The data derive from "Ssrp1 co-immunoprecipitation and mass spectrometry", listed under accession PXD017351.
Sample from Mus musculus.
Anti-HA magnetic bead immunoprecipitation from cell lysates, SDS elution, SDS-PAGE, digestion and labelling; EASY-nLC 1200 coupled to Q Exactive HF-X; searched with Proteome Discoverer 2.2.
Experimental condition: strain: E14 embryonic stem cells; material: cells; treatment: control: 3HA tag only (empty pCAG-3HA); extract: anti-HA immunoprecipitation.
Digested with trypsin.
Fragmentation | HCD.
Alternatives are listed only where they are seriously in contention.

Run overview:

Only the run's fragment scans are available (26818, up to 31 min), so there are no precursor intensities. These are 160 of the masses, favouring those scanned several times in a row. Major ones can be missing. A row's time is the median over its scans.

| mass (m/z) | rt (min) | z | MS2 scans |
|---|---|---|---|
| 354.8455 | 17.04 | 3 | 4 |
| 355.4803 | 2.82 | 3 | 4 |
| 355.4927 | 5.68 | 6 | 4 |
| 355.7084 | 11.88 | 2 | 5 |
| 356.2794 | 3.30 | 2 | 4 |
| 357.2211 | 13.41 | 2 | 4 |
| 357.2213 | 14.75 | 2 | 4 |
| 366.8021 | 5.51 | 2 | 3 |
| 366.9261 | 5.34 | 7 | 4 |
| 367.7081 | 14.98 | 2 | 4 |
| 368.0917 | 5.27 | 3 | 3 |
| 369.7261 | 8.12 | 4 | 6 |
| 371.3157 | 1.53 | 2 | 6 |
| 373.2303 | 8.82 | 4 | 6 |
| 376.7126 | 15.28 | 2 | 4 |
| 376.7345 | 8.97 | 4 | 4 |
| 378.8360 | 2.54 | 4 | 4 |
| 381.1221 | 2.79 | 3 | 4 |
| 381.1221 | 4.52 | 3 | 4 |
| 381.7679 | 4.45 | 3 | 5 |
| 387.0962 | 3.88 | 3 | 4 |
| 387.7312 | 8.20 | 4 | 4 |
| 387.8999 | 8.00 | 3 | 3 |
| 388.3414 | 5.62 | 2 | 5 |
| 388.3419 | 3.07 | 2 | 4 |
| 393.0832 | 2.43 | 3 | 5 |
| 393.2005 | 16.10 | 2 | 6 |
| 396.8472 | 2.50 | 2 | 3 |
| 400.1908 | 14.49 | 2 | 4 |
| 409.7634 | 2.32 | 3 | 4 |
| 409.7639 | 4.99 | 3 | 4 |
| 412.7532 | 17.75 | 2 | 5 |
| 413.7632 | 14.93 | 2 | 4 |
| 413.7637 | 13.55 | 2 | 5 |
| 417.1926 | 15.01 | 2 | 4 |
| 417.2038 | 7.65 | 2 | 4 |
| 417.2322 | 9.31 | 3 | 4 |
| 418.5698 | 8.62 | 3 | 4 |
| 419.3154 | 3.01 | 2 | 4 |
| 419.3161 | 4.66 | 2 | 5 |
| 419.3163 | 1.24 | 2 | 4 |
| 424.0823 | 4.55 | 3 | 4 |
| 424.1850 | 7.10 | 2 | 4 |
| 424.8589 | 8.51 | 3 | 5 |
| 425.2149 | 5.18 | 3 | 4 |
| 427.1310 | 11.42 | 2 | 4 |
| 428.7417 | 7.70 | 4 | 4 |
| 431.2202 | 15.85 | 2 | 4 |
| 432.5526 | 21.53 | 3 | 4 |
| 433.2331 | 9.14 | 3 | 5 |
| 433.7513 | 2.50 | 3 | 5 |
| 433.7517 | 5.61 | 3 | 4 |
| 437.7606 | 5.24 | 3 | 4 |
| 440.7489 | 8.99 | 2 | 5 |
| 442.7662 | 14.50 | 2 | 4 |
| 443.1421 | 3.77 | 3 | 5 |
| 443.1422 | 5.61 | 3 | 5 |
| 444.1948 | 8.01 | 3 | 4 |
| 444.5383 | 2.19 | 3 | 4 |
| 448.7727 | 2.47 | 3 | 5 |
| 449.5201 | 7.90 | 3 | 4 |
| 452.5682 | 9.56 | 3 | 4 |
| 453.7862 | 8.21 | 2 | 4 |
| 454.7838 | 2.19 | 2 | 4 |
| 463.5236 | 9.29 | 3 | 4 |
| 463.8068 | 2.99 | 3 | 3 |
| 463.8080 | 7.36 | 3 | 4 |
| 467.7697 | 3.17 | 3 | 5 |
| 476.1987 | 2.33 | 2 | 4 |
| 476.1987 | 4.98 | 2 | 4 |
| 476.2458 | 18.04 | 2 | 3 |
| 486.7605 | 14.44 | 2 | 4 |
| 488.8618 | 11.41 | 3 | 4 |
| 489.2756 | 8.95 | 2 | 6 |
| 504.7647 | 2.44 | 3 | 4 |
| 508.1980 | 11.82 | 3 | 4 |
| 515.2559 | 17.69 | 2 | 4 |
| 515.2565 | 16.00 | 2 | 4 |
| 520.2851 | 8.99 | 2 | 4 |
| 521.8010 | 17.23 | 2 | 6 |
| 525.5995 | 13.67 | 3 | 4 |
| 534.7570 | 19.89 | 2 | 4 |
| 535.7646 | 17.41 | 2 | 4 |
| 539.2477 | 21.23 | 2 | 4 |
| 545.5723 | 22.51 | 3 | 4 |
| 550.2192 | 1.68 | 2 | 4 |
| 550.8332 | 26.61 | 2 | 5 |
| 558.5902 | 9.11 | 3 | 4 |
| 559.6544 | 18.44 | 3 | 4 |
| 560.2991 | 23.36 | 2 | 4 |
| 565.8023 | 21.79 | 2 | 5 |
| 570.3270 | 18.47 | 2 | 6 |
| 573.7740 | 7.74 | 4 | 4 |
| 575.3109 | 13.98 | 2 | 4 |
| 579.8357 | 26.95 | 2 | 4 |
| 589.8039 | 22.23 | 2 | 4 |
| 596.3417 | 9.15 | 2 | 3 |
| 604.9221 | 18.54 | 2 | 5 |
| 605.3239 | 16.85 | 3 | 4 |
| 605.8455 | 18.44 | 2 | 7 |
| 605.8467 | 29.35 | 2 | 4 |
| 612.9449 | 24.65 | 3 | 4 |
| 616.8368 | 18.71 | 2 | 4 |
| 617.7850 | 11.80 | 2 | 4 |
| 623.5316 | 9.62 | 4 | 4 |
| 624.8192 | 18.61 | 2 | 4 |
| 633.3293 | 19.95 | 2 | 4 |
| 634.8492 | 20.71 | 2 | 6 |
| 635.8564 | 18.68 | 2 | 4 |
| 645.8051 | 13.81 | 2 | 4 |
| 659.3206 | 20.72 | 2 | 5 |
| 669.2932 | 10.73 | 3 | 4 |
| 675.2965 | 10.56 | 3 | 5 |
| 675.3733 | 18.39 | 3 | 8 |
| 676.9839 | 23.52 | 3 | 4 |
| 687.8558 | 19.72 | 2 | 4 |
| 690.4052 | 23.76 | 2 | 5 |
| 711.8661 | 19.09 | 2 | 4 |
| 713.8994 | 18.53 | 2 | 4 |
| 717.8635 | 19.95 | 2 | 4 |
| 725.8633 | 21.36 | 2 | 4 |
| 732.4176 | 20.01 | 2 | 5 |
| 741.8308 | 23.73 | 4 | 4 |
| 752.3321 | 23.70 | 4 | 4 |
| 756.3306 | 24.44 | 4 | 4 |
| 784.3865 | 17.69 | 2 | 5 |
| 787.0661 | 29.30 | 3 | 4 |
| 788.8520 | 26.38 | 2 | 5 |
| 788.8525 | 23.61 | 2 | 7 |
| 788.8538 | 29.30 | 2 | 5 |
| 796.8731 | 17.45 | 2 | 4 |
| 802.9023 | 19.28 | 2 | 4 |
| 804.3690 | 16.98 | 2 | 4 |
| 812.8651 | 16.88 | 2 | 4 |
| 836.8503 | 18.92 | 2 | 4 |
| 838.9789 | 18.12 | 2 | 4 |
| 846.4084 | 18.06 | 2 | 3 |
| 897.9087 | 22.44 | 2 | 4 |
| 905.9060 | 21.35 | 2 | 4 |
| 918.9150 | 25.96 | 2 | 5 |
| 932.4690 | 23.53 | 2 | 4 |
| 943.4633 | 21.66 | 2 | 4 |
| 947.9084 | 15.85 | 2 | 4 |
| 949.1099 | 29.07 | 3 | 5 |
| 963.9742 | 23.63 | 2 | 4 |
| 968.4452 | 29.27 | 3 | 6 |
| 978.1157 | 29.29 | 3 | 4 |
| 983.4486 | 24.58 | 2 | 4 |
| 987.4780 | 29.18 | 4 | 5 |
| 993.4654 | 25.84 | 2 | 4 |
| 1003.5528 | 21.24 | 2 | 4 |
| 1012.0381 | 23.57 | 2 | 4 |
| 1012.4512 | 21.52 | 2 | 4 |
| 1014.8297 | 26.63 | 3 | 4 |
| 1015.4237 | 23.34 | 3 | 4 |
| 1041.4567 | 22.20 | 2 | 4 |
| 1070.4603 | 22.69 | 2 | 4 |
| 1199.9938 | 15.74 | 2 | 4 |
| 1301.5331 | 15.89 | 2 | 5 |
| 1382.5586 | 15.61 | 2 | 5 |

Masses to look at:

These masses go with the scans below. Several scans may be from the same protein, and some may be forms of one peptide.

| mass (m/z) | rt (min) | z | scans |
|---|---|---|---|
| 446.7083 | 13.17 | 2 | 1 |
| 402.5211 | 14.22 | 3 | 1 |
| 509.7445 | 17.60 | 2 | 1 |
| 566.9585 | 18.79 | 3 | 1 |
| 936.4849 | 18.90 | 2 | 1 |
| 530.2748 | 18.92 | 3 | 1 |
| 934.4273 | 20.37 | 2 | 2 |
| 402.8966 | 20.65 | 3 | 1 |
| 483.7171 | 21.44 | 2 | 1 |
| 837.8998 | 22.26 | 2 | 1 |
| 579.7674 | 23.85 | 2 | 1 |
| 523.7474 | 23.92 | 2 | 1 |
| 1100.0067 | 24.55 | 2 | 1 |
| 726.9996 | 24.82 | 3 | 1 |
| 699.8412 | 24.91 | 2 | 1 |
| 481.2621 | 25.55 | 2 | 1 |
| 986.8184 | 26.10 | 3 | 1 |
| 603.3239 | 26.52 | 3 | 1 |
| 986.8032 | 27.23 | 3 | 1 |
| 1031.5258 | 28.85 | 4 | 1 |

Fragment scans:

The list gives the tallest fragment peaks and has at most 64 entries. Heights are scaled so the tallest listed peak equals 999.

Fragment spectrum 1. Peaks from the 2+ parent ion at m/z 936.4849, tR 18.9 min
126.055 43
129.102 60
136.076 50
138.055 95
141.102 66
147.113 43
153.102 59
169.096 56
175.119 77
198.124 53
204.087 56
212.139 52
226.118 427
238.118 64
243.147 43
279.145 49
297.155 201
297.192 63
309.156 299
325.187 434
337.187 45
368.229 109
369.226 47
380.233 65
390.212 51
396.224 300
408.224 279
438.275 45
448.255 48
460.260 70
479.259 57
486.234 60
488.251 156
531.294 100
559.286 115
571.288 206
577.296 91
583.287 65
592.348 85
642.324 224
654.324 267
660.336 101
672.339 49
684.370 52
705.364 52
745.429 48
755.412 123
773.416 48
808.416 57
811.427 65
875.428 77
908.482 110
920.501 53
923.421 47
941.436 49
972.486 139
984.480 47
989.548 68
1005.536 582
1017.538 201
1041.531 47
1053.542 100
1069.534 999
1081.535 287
Rank 1: TPQVYTIPPPREQMSK
Conf.: 90%
Assigned peaks:
- 129.102: y1-H2O
- 136.076: imm Y
- 147.113: y1
- 309.156: b3-H2O
- 325.187: int. PQV
- 408.224: b4-H2O
- 571.288: b5-H2O
- 672.339: b6-H2O
- 705.364: int. PPPREQ
- 773.416: y13^2
- 875.428: y7
- 972.486: y8
- 1069.534: y9

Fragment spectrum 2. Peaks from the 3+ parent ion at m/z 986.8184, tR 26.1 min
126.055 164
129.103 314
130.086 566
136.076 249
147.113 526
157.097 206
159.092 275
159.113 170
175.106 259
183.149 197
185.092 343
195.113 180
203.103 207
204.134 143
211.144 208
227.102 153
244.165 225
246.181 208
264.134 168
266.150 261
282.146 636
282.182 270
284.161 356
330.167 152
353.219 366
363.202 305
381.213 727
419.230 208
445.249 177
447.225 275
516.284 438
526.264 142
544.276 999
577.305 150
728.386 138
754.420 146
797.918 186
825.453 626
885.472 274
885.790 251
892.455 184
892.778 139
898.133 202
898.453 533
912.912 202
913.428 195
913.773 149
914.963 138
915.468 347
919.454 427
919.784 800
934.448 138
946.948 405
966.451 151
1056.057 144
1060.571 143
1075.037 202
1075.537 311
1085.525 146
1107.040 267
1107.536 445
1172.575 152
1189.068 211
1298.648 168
Rank 1: unidentified

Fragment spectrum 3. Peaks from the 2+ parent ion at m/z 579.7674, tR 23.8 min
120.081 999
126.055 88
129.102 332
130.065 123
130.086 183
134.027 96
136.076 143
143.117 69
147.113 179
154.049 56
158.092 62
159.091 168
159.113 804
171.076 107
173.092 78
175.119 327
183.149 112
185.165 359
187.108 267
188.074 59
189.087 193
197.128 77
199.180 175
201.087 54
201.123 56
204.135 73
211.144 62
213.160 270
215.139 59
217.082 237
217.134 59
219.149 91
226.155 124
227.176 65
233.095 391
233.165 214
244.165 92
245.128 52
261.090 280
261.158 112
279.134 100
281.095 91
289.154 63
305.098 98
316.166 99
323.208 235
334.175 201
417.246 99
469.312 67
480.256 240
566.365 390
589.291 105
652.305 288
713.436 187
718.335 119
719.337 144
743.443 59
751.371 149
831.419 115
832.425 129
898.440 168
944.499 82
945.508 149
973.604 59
Rank 1: VC[+58.0055]FVGDGFTR
Conf.: 90%
Assigned peaks:
- 120.081: imm F
- 158.092: y1-NH3
- 175.119: y1
- 233.095: a2
- 261.090: b2
- 480.256: y4
- 652.305: y6
- 751.371: y7
- 898.440: y8

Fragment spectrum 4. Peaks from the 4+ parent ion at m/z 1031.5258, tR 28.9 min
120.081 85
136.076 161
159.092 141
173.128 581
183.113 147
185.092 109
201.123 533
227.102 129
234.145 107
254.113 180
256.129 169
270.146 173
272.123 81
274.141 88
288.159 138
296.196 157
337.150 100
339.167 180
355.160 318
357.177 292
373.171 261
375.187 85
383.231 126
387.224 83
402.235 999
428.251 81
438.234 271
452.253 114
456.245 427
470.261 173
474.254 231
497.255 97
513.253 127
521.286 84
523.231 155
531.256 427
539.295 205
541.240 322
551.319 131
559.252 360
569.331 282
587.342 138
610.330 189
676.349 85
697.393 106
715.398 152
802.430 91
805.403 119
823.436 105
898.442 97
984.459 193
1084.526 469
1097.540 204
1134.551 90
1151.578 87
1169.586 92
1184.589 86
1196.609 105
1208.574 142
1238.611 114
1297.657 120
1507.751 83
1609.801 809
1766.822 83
Rank 1: TVSSVLQSGFYSLSSLVTVPSSTWPSQTVIC[+58.0055]NVAHPASK
Conf.: 90%
Assigned peaks:
- 120.081: imm F
- 136.076: imm Y
- 159.092: imm W
- 173.128: a2
- 183.113: b2-H2O
- 185.092: int. PS
- 201.123: b2
- 234.145: y2
- 254.113: int. PSS-H2O
- 256.129: int. PAS
- 272.123: int. PSS
- 274.141: int. VSS
- 288.159: b3
- 357.177: b4-H2O
- 373.171: int. PSST
- 375.187: b4
- 387.224: int. SSVL
- 402.235: y4
- 428.251: int. SVLQ
- 456.245: b5-H2O
- 474.254: b5
- 521.286: y5-H2O
- 539.295: y5
- 559.252: int. PSSTW
- 569.331: b6-H2O
- 587.342: b6
- 610.330: y6
- 697.393: b7-H2O
- 715.398: b7
- 802.430: b8
- 805.403: y15^2
- 823.436: y8
- 898.442: y16^2
- 984.459: y9
- 1084.526: y20^2
- 1097.540: y10
- 1151.578: b11-H2O
- 1169.586: b11
- 1184.589: y22^2
- 1196.609: y11
- 1238.611: b12-H2O
- 1297.657: y12
- 1609.801: y15

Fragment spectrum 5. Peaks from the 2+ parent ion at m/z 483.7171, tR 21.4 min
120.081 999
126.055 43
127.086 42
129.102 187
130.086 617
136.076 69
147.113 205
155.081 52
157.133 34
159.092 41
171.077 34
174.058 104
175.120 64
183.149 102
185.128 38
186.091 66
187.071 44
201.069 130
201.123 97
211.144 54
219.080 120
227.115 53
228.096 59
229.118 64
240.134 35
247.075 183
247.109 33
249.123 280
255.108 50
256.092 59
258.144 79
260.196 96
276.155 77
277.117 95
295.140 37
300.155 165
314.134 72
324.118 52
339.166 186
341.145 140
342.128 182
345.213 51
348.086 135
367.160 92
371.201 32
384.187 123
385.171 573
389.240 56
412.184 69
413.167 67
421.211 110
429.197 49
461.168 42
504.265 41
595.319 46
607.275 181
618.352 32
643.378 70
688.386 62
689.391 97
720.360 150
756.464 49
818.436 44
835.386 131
Rank 1: MDLGEC[+58.0055]LK
Conf.: 90%
Assigned peaks:
- 129.102: y1-H2O
- 130.086: y1-NH3
- 147.113: y1
- 219.080: a2
- 247.075: b2
- 260.196: y2
- 295.140: y5-H2O^2
- 300.155: int. LGE
- 348.086: int. GEC[+58.0055]
- 421.211: y3
- 461.168: int. LGEC[+58.0055]
- 607.275: y5
- 720.360: y6
- 835.386: y7

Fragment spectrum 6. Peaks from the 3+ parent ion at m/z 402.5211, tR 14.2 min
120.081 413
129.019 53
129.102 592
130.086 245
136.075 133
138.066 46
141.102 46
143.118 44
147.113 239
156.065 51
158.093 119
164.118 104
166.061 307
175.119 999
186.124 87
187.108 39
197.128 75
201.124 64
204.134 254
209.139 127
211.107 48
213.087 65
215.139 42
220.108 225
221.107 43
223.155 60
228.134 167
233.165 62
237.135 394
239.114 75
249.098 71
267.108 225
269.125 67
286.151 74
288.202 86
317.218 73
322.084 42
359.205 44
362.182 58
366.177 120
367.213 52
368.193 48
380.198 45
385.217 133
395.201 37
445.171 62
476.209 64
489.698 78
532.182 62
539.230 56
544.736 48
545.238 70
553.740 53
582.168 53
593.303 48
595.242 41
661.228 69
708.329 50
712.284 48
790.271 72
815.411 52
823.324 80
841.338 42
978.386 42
Rank 1: VHELNEEIGK with a calcium ion in place of two protons (+37.947 Da) (unlocalised)
Conf.: 90%
Assigned peaks:
- 129.102: y1-H2O
- 130.086: y1-NH3
- 147.113: y1
- 186.124: y2-H2O
- 187.108: y2-NH3
- 204.134: y2
- 209.139: a2
- 237.135: b2
- 317.218: y3
- 366.177: b3
- 445.171: b7^2
- 476.209: y8-H2O^2
- 544.736: y9-H2O^2
- 553.740: y9^2
- 593.303: b5
- 595.242: y5-H2O

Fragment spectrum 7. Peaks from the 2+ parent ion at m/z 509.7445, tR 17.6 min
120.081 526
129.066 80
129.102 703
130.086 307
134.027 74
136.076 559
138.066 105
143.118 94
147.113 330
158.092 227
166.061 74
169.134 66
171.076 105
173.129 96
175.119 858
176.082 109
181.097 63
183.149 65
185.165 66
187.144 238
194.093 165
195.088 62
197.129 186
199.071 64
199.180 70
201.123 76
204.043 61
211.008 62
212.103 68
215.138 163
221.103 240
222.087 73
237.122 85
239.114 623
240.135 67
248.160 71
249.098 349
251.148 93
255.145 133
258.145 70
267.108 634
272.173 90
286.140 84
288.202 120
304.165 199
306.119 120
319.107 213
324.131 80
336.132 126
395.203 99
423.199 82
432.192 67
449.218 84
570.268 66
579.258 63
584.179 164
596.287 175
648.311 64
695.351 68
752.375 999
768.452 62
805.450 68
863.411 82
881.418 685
Rank 1: HEGVFIC[+58.0055]R
Conf.: 90%
Assigned peaks:
- 120.081: imm F
- 158.092: y1-NH3
- 175.119: y1
- 212.103: b4^2
- 239.114: a2
- 249.098: b2-H2O
- 267.108: b2
- 286.140: int. EGV
- 304.165: int. GVF
- 306.119: b3-H2O
- 319.107: y2-NH3
- 324.131: b3
- 336.132: y2
- 395.203: a4
- 423.199: b4
- 432.192: y3-NH3
- 449.218: y3
- 570.268: b5
- 579.258: y4-NH3
- 596.287: y4
- 695.351: y5
- 752.375: y6
- 863.411: y7-H2O
- 881.418: y7

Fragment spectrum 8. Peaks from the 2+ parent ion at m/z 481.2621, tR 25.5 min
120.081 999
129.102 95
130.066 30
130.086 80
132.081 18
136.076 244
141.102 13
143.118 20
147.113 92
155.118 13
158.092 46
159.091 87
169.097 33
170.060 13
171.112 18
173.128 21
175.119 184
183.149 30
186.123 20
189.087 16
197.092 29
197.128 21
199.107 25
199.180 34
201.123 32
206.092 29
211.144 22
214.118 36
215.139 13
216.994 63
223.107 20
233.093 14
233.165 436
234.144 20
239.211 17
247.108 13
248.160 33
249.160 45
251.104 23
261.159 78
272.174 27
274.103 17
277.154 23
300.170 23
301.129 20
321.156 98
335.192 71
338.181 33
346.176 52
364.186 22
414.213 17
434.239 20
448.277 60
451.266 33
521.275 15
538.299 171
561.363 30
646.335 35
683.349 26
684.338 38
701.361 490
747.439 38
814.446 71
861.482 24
Rank 1: FLYSLYR
Conf.: 99%
Assigned peaks:
- 120.081: imm F
- 136.076: imm Y
- 158.092: y1-NH3
- 173.128: int. SL-CO
- 175.119: y1
- 201.123: int. SL
- 223.107: int. YS-CO
- 233.093: int. YS-H2O
- 233.165: a2
- 249.160: int. LY-CO
- 251.104: int. YS
- 261.159: b2
- 277.154: int. LY
- 321.156: y2-NH3
- 338.181: y2
- 346.176: int. LYS-H2O
- 364.186: int. LYS
- 434.239: y3-NH3
- 451.266: y3
- 521.275: y4-NH3
- 538.299: y4
- 683.349: y5-H2O
- 684.338: y5-NH3
- 701.361: y5
- 814.446: y6

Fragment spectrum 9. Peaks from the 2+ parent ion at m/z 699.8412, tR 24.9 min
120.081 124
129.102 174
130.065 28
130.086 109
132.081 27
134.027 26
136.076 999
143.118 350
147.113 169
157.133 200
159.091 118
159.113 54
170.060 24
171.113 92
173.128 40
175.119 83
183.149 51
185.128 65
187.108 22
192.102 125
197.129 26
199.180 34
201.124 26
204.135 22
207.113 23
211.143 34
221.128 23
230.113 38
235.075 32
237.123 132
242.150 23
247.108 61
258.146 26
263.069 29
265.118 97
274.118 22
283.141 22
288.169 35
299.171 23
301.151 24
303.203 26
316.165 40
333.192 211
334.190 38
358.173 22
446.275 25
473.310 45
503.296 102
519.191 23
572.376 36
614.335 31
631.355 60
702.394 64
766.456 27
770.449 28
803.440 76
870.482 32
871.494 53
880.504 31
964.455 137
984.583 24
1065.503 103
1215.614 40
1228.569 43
Rank 1: GIYTC[+58.0055]TAQGIWK
Conf.: 90%
Assigned peaks:
- 129.102: y1-H2O
- 130.086: y1-NH3
- 136.076: imm Y
- 143.118: a2
- 147.113: y1
- 159.091: imm W
- 171.113: b2
- 235.075: int. TC[+58.0055]-CO
- 237.123: int. YT-CO
- 247.108: int. YT-H2O
- 263.069: int. TC[+58.0055]
- 265.118: int. YT
- 283.141: int. TAQ-H2O
- 299.171: int. QGI
- 301.151: int. TAQ
- 316.165: b3-H2O
- 333.192: y2
- 358.173: int. TAQG
- 446.275: y3
- 503.296: y4
- 614.335: y5-NH3
- 631.355: y5
- 702.394: y6
- 803.440: y7
- 964.455: y8
- 1065.503: y9
- 1228.569: y10

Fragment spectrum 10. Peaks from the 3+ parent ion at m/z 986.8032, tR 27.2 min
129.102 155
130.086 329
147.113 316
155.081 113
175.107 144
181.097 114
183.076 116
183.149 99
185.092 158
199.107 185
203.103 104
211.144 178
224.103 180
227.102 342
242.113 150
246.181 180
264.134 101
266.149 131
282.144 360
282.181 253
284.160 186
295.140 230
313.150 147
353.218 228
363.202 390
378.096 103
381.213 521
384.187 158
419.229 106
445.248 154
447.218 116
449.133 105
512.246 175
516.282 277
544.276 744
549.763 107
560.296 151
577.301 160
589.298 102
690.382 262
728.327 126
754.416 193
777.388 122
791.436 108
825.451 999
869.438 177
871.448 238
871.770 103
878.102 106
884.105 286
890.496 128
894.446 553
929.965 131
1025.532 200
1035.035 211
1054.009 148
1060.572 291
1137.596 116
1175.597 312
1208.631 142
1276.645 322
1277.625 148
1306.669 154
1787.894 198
Rank 1: TTTAPSVYPLVPGC[+58.0055]SDTSGSSVTLGC[+58.0055]LVK via the M+2 peak
Conf.: 85%
Assigned peaks:
- 129.102: y1-H2O
- 130.086: y1-NH3
- 147.113: y1
- 175.107: a2
- 185.092: b2-H2O
- 203.103: b2
- 246.181: y2
- 577.301: y5
- 690.382: y6
- 791.436: y7
- 890.496: y8
- 1208.631: y12

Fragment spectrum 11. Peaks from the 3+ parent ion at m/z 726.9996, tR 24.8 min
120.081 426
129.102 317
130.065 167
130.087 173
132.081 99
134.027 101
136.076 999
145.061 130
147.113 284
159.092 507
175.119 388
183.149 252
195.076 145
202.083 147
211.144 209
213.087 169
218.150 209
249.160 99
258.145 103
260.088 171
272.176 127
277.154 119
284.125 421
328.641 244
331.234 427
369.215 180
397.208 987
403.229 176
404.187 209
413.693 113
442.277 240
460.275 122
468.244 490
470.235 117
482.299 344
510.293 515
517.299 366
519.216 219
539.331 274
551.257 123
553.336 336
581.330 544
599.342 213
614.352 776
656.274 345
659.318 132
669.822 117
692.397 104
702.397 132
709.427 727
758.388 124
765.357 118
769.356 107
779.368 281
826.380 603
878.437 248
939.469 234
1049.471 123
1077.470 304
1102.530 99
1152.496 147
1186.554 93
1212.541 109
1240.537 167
Rank 1: LRVC[+58.0055]EVC[+58.0055]SAYLGLHDNDR
Conf.: 90%
Assigned peaks:
- 136.076: imm Y
- 175.119: y1
- 328.641: y5^2
- 404.187: y3
- 413.693: y7^2
- 470.235: y8^2
- 519.216: y4
- 656.274: y5
- 659.318: b5
- 758.388: b6
- 769.356: y6
- 826.380: y7
- 939.469: y8
- 1049.471: a9
- 1077.470: b9
- 1102.530: y9
- 1212.541: a10
- 1240.537: b10

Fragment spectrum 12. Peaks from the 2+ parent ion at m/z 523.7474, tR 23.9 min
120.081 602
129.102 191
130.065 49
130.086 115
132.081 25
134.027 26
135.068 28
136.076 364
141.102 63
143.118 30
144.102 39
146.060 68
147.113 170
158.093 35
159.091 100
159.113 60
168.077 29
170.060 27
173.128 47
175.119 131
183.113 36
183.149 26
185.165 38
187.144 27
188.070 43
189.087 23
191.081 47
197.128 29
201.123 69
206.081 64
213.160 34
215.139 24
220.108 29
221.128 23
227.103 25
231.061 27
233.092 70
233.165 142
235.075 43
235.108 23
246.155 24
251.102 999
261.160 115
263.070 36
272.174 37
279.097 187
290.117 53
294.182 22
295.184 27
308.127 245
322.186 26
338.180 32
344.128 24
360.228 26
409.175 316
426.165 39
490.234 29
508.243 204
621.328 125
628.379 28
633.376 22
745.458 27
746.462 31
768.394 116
Rank 1: DYFIVTC[+58.0055]K
Conf.: 90%
Assigned peaks:
- 120.081: imm F
- 129.102: y1-H2O
- 130.086: y1-NH3
- 136.076: imm Y
- 147.113: y1
- 173.128: int. VT-CO
- 183.113: int. VT-H2O
- 185.165: int. IV-CO
- 201.123: int. VT
- 213.160: int. IV
- 233.165: int. FI-CO
- 235.075: int. TC[+58.0055]-CO
- 251.102: a2
- 261.160: int. FI
- 263.070: int. TC[+58.0055]
- 279.097: b2
- 290.117: y2-H2O
- 308.127: y2
- 360.228: int. FIV
- 409.175: y3
- 426.165: b3
- 490.234: y4-H2O
- 508.243: y4
- 621.328: y5
- 768.394: y6

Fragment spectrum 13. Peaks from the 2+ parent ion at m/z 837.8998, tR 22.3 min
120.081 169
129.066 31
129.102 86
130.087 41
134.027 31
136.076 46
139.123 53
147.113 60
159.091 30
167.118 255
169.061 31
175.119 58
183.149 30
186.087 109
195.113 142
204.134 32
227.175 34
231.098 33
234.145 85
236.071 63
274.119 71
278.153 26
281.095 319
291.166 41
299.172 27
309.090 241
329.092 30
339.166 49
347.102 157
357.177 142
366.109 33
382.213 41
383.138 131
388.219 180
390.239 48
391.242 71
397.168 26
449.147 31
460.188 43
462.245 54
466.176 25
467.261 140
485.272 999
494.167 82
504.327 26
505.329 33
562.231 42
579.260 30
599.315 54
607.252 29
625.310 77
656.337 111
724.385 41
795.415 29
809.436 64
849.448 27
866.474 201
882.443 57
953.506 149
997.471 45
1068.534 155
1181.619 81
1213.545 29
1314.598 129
Rank 1: FC[+58.0055]GQLDSPLGNPPGSK
Conf.: 90%
Assigned peaks:
- 120.081: imm F
- 129.102: y1-H2O
- 130.087: y1-NH3
- 147.113: y1
- 167.118: int. PP-CO
- 186.087: int. GQ
- 195.113: int. PP
- 234.145: y2
- 281.095: a2
- 291.166: y3
- 299.172: int. GQL
- 309.090: b2
- 339.166: int. PPGS
- 347.102: int. C[+58.0055]GQ
- 357.177: int. QLD
- 366.109: b3
- 388.219: y4
- 460.188: int. C[+58.0055]GQL
- 466.176: a4
- 467.261: y5-H2O
- 485.272: y5
- 494.167: b4
- 579.260: a5
- 599.315: y6
- 607.252: b5
- 656.337: y7
- 849.448: y9-NH3
- 866.474: y9
- 953.506: y10
- 1068.534: y11
- 1181.619: y12

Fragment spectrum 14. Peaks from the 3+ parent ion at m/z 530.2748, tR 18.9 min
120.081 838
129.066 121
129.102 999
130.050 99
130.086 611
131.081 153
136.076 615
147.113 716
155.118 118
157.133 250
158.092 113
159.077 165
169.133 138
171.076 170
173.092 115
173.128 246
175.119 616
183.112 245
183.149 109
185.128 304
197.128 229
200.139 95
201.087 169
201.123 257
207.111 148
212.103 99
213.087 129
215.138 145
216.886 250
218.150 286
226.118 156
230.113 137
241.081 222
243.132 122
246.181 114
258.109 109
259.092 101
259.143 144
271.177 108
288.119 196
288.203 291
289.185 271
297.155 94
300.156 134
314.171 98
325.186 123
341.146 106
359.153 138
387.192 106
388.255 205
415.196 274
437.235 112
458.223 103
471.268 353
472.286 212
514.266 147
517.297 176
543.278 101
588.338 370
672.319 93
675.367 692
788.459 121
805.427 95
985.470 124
Rank 1: LAETQEEISAEVAAK
Conf.: 99%
Assigned peaks:
- 129.102: y1-H2O
- 130.086: y1-NH3
- 147.113: y1
- 157.133: a2
- 185.128: b2
- 200.139: y2-H2O
- 201.123: y2-NH3
- 218.150: y2
- 271.177: y3-H2O
- 288.119: int. SAE
- 289.185: y3
- 300.156: int. AEV
- 314.171: b3
- 341.146: int. ETQ-H2O
- 359.153: int. ETQ
- 388.255: y4
- 517.297: y5
- 543.278: b5
- 588.338: y6
- 672.319: b6
- 675.367: y7

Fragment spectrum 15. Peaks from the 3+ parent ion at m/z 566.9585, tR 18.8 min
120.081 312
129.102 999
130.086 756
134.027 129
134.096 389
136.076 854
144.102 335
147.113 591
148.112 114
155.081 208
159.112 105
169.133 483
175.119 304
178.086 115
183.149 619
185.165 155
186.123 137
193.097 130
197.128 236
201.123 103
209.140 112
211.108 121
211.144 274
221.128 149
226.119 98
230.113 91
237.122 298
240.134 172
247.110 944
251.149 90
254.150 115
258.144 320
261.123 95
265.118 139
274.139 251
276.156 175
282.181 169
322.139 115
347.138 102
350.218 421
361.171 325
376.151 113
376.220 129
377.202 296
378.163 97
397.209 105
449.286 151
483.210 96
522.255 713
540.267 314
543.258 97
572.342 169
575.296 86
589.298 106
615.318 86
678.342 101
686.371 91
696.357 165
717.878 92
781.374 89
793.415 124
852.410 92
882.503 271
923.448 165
Rank 1: C[+58.0055]LPVC[+58.0055]GKPVNPVTQK
Conf.: 90%
Assigned peaks:
- 129.102: y1-H2O
- 130.086: y1-NH3
- 134.027: a1
- 147.113: y1
- 247.110: a2
- 258.144: y2-NH3
- 347.138: int. C[+58.0055]GK
- 376.220: y3
- 543.258: int. PVC[+58.0055]GK
- 572.342: y5
- 882.503: y8

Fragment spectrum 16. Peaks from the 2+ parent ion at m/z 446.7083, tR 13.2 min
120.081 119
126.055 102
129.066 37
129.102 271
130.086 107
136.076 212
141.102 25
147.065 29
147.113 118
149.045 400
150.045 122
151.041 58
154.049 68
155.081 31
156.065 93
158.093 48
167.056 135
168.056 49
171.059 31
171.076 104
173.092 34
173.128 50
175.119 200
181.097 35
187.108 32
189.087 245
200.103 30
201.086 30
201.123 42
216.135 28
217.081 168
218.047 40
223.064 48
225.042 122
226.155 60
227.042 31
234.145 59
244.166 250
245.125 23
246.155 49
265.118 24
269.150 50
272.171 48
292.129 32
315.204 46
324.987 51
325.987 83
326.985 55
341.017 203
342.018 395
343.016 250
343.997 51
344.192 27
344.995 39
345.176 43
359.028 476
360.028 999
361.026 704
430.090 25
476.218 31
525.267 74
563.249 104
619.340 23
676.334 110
Rank 1: SELSC[+58.0055]APK
Conf.: 90%
Assigned peaks:
- 129.102: y1-H2O
- 130.086: y1-NH3
- 147.113: y1
- 189.087: a2
- 217.081: b2
- 226.155: y2-H2O
- 244.166: y2
- 315.204: y3
- 476.218: y4
- 563.249: y5
- 676.334: y6

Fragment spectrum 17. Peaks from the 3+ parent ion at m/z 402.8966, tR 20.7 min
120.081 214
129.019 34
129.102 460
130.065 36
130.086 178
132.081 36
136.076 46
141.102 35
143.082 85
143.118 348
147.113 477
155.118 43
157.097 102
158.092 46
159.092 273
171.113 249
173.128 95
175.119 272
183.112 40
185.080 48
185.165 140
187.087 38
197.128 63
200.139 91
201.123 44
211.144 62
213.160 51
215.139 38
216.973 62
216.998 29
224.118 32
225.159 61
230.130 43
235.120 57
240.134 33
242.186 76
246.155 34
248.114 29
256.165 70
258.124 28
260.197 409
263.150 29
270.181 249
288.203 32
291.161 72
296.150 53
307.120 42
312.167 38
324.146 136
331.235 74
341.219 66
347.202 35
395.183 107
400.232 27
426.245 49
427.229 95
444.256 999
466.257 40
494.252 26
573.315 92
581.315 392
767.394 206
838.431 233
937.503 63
Rank 1: VGIVAWHPTAR
Conf.: 99%
Assigned peaks:
- 129.102: a2
- 143.118: int. GI-CO
- 157.097: b2
- 158.092: y1-NH3
- 159.092: imm W
- 171.113: int. GI
- 175.119: y1
- 185.165: int. IV-CO
- 213.160: int. IV
- 230.130: int. AW-CO
- 235.120: int. HP
- 242.186: a3
- 246.155: y2
- 258.124: int. AW
- 270.181: b3
- 291.161: y5^2
- 296.150: int. WH-CO
- 324.146: int. WH
- 341.219: int. GIVA
- 347.202: y3
- 395.183: int. AWH
- 426.245: y4-H2O
- 427.229: y4-NH3
- 444.256: y4
- 494.252: int. VAWH
- 581.315: y5
- 767.394: y6
- 838.431: y7
- 937.503: y8

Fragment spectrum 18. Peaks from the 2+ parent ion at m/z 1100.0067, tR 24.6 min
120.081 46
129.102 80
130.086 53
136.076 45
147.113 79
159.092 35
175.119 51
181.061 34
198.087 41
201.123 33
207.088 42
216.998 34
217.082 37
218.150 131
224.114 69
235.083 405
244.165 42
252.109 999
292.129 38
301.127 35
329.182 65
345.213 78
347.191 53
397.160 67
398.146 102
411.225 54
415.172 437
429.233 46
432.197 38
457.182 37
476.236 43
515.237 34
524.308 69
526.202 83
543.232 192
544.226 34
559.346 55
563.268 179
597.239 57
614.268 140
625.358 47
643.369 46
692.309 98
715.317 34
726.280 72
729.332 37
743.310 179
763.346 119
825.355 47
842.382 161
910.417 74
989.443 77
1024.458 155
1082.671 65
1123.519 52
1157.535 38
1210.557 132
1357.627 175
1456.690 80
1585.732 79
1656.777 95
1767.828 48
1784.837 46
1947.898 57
Rank 1: NHYQAEVFSVNFAESEEAK
Conf.: 99%
Assigned peaks:
- 120.081: imm F
- 129.102: y1-H2O
- 130.086: y1-NH3
- 136.076: imm Y
- 147.113: y1
- 201.123: y2-NH3
- 217.082: int. ES
- 218.150: y2
- 224.114: a2
- 235.083: b2-NH3
- 252.109: b2
- 292.129: int. YQ
- 301.127: int. HY
- 329.182: y3-H2O
- 347.191: y3
- 397.160: b3-H2O
- 398.146: b3-NH3
- 415.172: b3
- 476.236: y4
- 515.237: a4
- 526.202: b4-NH3
- 543.232: b4
- 563.268: y5
- 597.239: b5-NH3
- 614.268: b5
- 692.309: y6
- 715.317: a6
- 726.280: b6-NH3
- 743.310: b6
- 763.346: y7
- 825.355: b7-NH3
- 842.382: b7
- 910.417: y8
- 989.443: b8
- 1024.458: y9
- 1123.519: y10
- 1157.535: b10-H2O
- 1210.557: y11
- 1357.627: y12
- 1456.690: y13
- 1585.732: y14
- 1656.777: y15
- 1784.837: y16
- 1947.898: y17

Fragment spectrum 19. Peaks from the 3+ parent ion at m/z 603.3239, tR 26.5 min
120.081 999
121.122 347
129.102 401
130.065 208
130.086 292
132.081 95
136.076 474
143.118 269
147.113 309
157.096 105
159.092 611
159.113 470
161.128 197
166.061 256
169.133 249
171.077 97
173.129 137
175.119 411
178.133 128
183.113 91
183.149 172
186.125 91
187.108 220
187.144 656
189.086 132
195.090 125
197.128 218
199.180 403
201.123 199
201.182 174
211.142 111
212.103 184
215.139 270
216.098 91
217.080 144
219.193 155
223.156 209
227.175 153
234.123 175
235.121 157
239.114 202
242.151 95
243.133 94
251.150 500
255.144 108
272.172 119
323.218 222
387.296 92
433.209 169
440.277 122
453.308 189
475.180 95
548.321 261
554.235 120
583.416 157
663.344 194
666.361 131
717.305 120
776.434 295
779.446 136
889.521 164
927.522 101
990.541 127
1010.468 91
Rank 1: LHFEASPHLLDIYPR
Conf.: 99%
Assigned peaks:
- 120.081: imm F
- 136.076: imm Y
- 175.119: y1
- 223.156: a2
- 251.150: b2
- 255.144: y2-NH3
- 272.172: y2
- 548.321: y4
- 663.344: y5
- 776.434: y6
- 889.521: y7

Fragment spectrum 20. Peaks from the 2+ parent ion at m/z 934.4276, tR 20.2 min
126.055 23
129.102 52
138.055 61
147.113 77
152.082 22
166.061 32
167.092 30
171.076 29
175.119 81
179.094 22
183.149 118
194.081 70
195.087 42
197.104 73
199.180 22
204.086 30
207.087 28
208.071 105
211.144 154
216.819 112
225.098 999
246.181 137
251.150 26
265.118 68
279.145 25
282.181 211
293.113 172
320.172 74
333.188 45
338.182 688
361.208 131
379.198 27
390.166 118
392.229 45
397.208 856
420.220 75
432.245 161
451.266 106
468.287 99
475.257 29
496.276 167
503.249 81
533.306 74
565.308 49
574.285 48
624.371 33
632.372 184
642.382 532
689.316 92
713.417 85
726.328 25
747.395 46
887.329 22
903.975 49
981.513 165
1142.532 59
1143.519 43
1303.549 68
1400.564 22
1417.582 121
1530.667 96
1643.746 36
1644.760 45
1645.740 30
Rank 1: SHLLNC[+58.0055]C[+58.0055]PHDVLSGTR
Conf.: 90%
Assigned peaks:
- 175.119: y1
- 197.104: a2
- 207.087: b2-H2O
- 225.098: b2
- 251.150: int. HL
- 320.172: b3-H2O
- 333.188: y3
- 338.182: b3
- 420.220: y4
- 451.266: b4
- 533.306: y5
- 565.308: b5
- 632.372: y6
- 726.328: b6
- 747.395: y7
- 981.513: y9
- 1142.532: y10
- 1303.549: y11
- 1400.564: y12-NH3
- 1417.582: y12
- 1530.667: y13
- 1643.746: y14
- 1644.760: y14 iso1

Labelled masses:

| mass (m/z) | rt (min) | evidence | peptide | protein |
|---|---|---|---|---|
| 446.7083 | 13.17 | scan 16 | SELSC[+58.0055]APK | Coro1c |
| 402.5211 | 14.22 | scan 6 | VHELNEEIGK, carrying a calcium ion in place of two protons (+37.947 Da) at an undetermined site | Luc7l2 (or a close relative) |
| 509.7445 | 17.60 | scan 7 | HEGVFIC[+58.0055]R | Fbl |
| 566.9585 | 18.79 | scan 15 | C[+58.0055]LPVC[+58.0055]GKPVNPVTQK | C1ra (or a close relative) |
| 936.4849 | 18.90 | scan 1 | TPQVYTIPPPREQMSK | Ig gamma-3 chain C region (P03987) |
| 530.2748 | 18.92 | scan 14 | LAETQEEISAEVAAK | Luc7l2 |
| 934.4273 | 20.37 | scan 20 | SHLLNC[+58.0055]C[+58.0055]PHDVLSGTR | Luc7l2 |
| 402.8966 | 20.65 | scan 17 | VGIVAWHPTAR | Coro1c |
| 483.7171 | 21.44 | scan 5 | MDLGEC[+58.0055]LK | Luc7l2 |
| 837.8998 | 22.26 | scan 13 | FC[+58.0055]GQLDSPLGNPPGSK | C1ra (or a close relative) |
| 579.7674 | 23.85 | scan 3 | VC[+58.0055]FVGDGFTR | Nsa2 |
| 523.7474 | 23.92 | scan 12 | DYFIVTC[+58.0055]K | C1ra |
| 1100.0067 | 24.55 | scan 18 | NHYQAEVFSVNFAESEEAK | Serpina1a (or a close relative) |
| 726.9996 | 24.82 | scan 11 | LRVC[+58.0055]EVC[+58.0055]SAYLGLHDNDR | Luc7l2 (or a close relative) |
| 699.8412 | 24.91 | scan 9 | GIYTC[+58.0055]TAQGIWK | C1ra (or a close relative) |
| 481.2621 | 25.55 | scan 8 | FLYSLYR | Poc1b |
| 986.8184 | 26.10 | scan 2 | unknown | - |
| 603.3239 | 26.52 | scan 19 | LHFEASPHLLDIYPR | Poc1b |
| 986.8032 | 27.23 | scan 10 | TTTAPSVYPLVPGC[+58.0055]SDTSGSSVTLGC[+58.0055]LVK via the M+2 peak | Ig gamma-3 chain C region (P03987) |
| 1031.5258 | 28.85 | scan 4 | TVSSVLQSGFYSLSSLVTVPSSTWPSQTVIC[+58.0055]NVAHPASK | Ig gamma-3 chain C region (P03987) |

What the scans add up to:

- Scans 1, 4 and 10: 3 peptides of Ig gamma-3 chain C region (P03987). These scans cover residues 1-29, 51-89 and 227-242 of its 398 residues.
- Scans 5, 6, 11, 14 and 20: 5 peptides of Putative RNA-binding protein Luc7-like 2 (Luc7l2, Q7TNC4). These scans cover residues 38-61, 108-122, 126-135 and 187-204 of its 392 residues. 2 of the peptides could also come from a close relative.
- Scans 8 and 19: 2 peptides of POC1 centriolar protein homolog B (Poc1b, Q8BHD1). These scans cover residues 136-142 and 316-330 of its 476 residues.
- Scans 9, 12, 13 and 15: 4 peptides of Complement C1r-A subcomponent (C1ra, Q8CG16). These scans cover residues 87-102, 331-338, 424-435 and 446-460 of its 707 residues. 3 of the peptides could also come from a close relative.
- Scans 16 and 17: 2 peptides of Coronin-1C (Coro1c, Q9WUM4). These scans cover residues 133-143 and 420-427 of its 474 residues.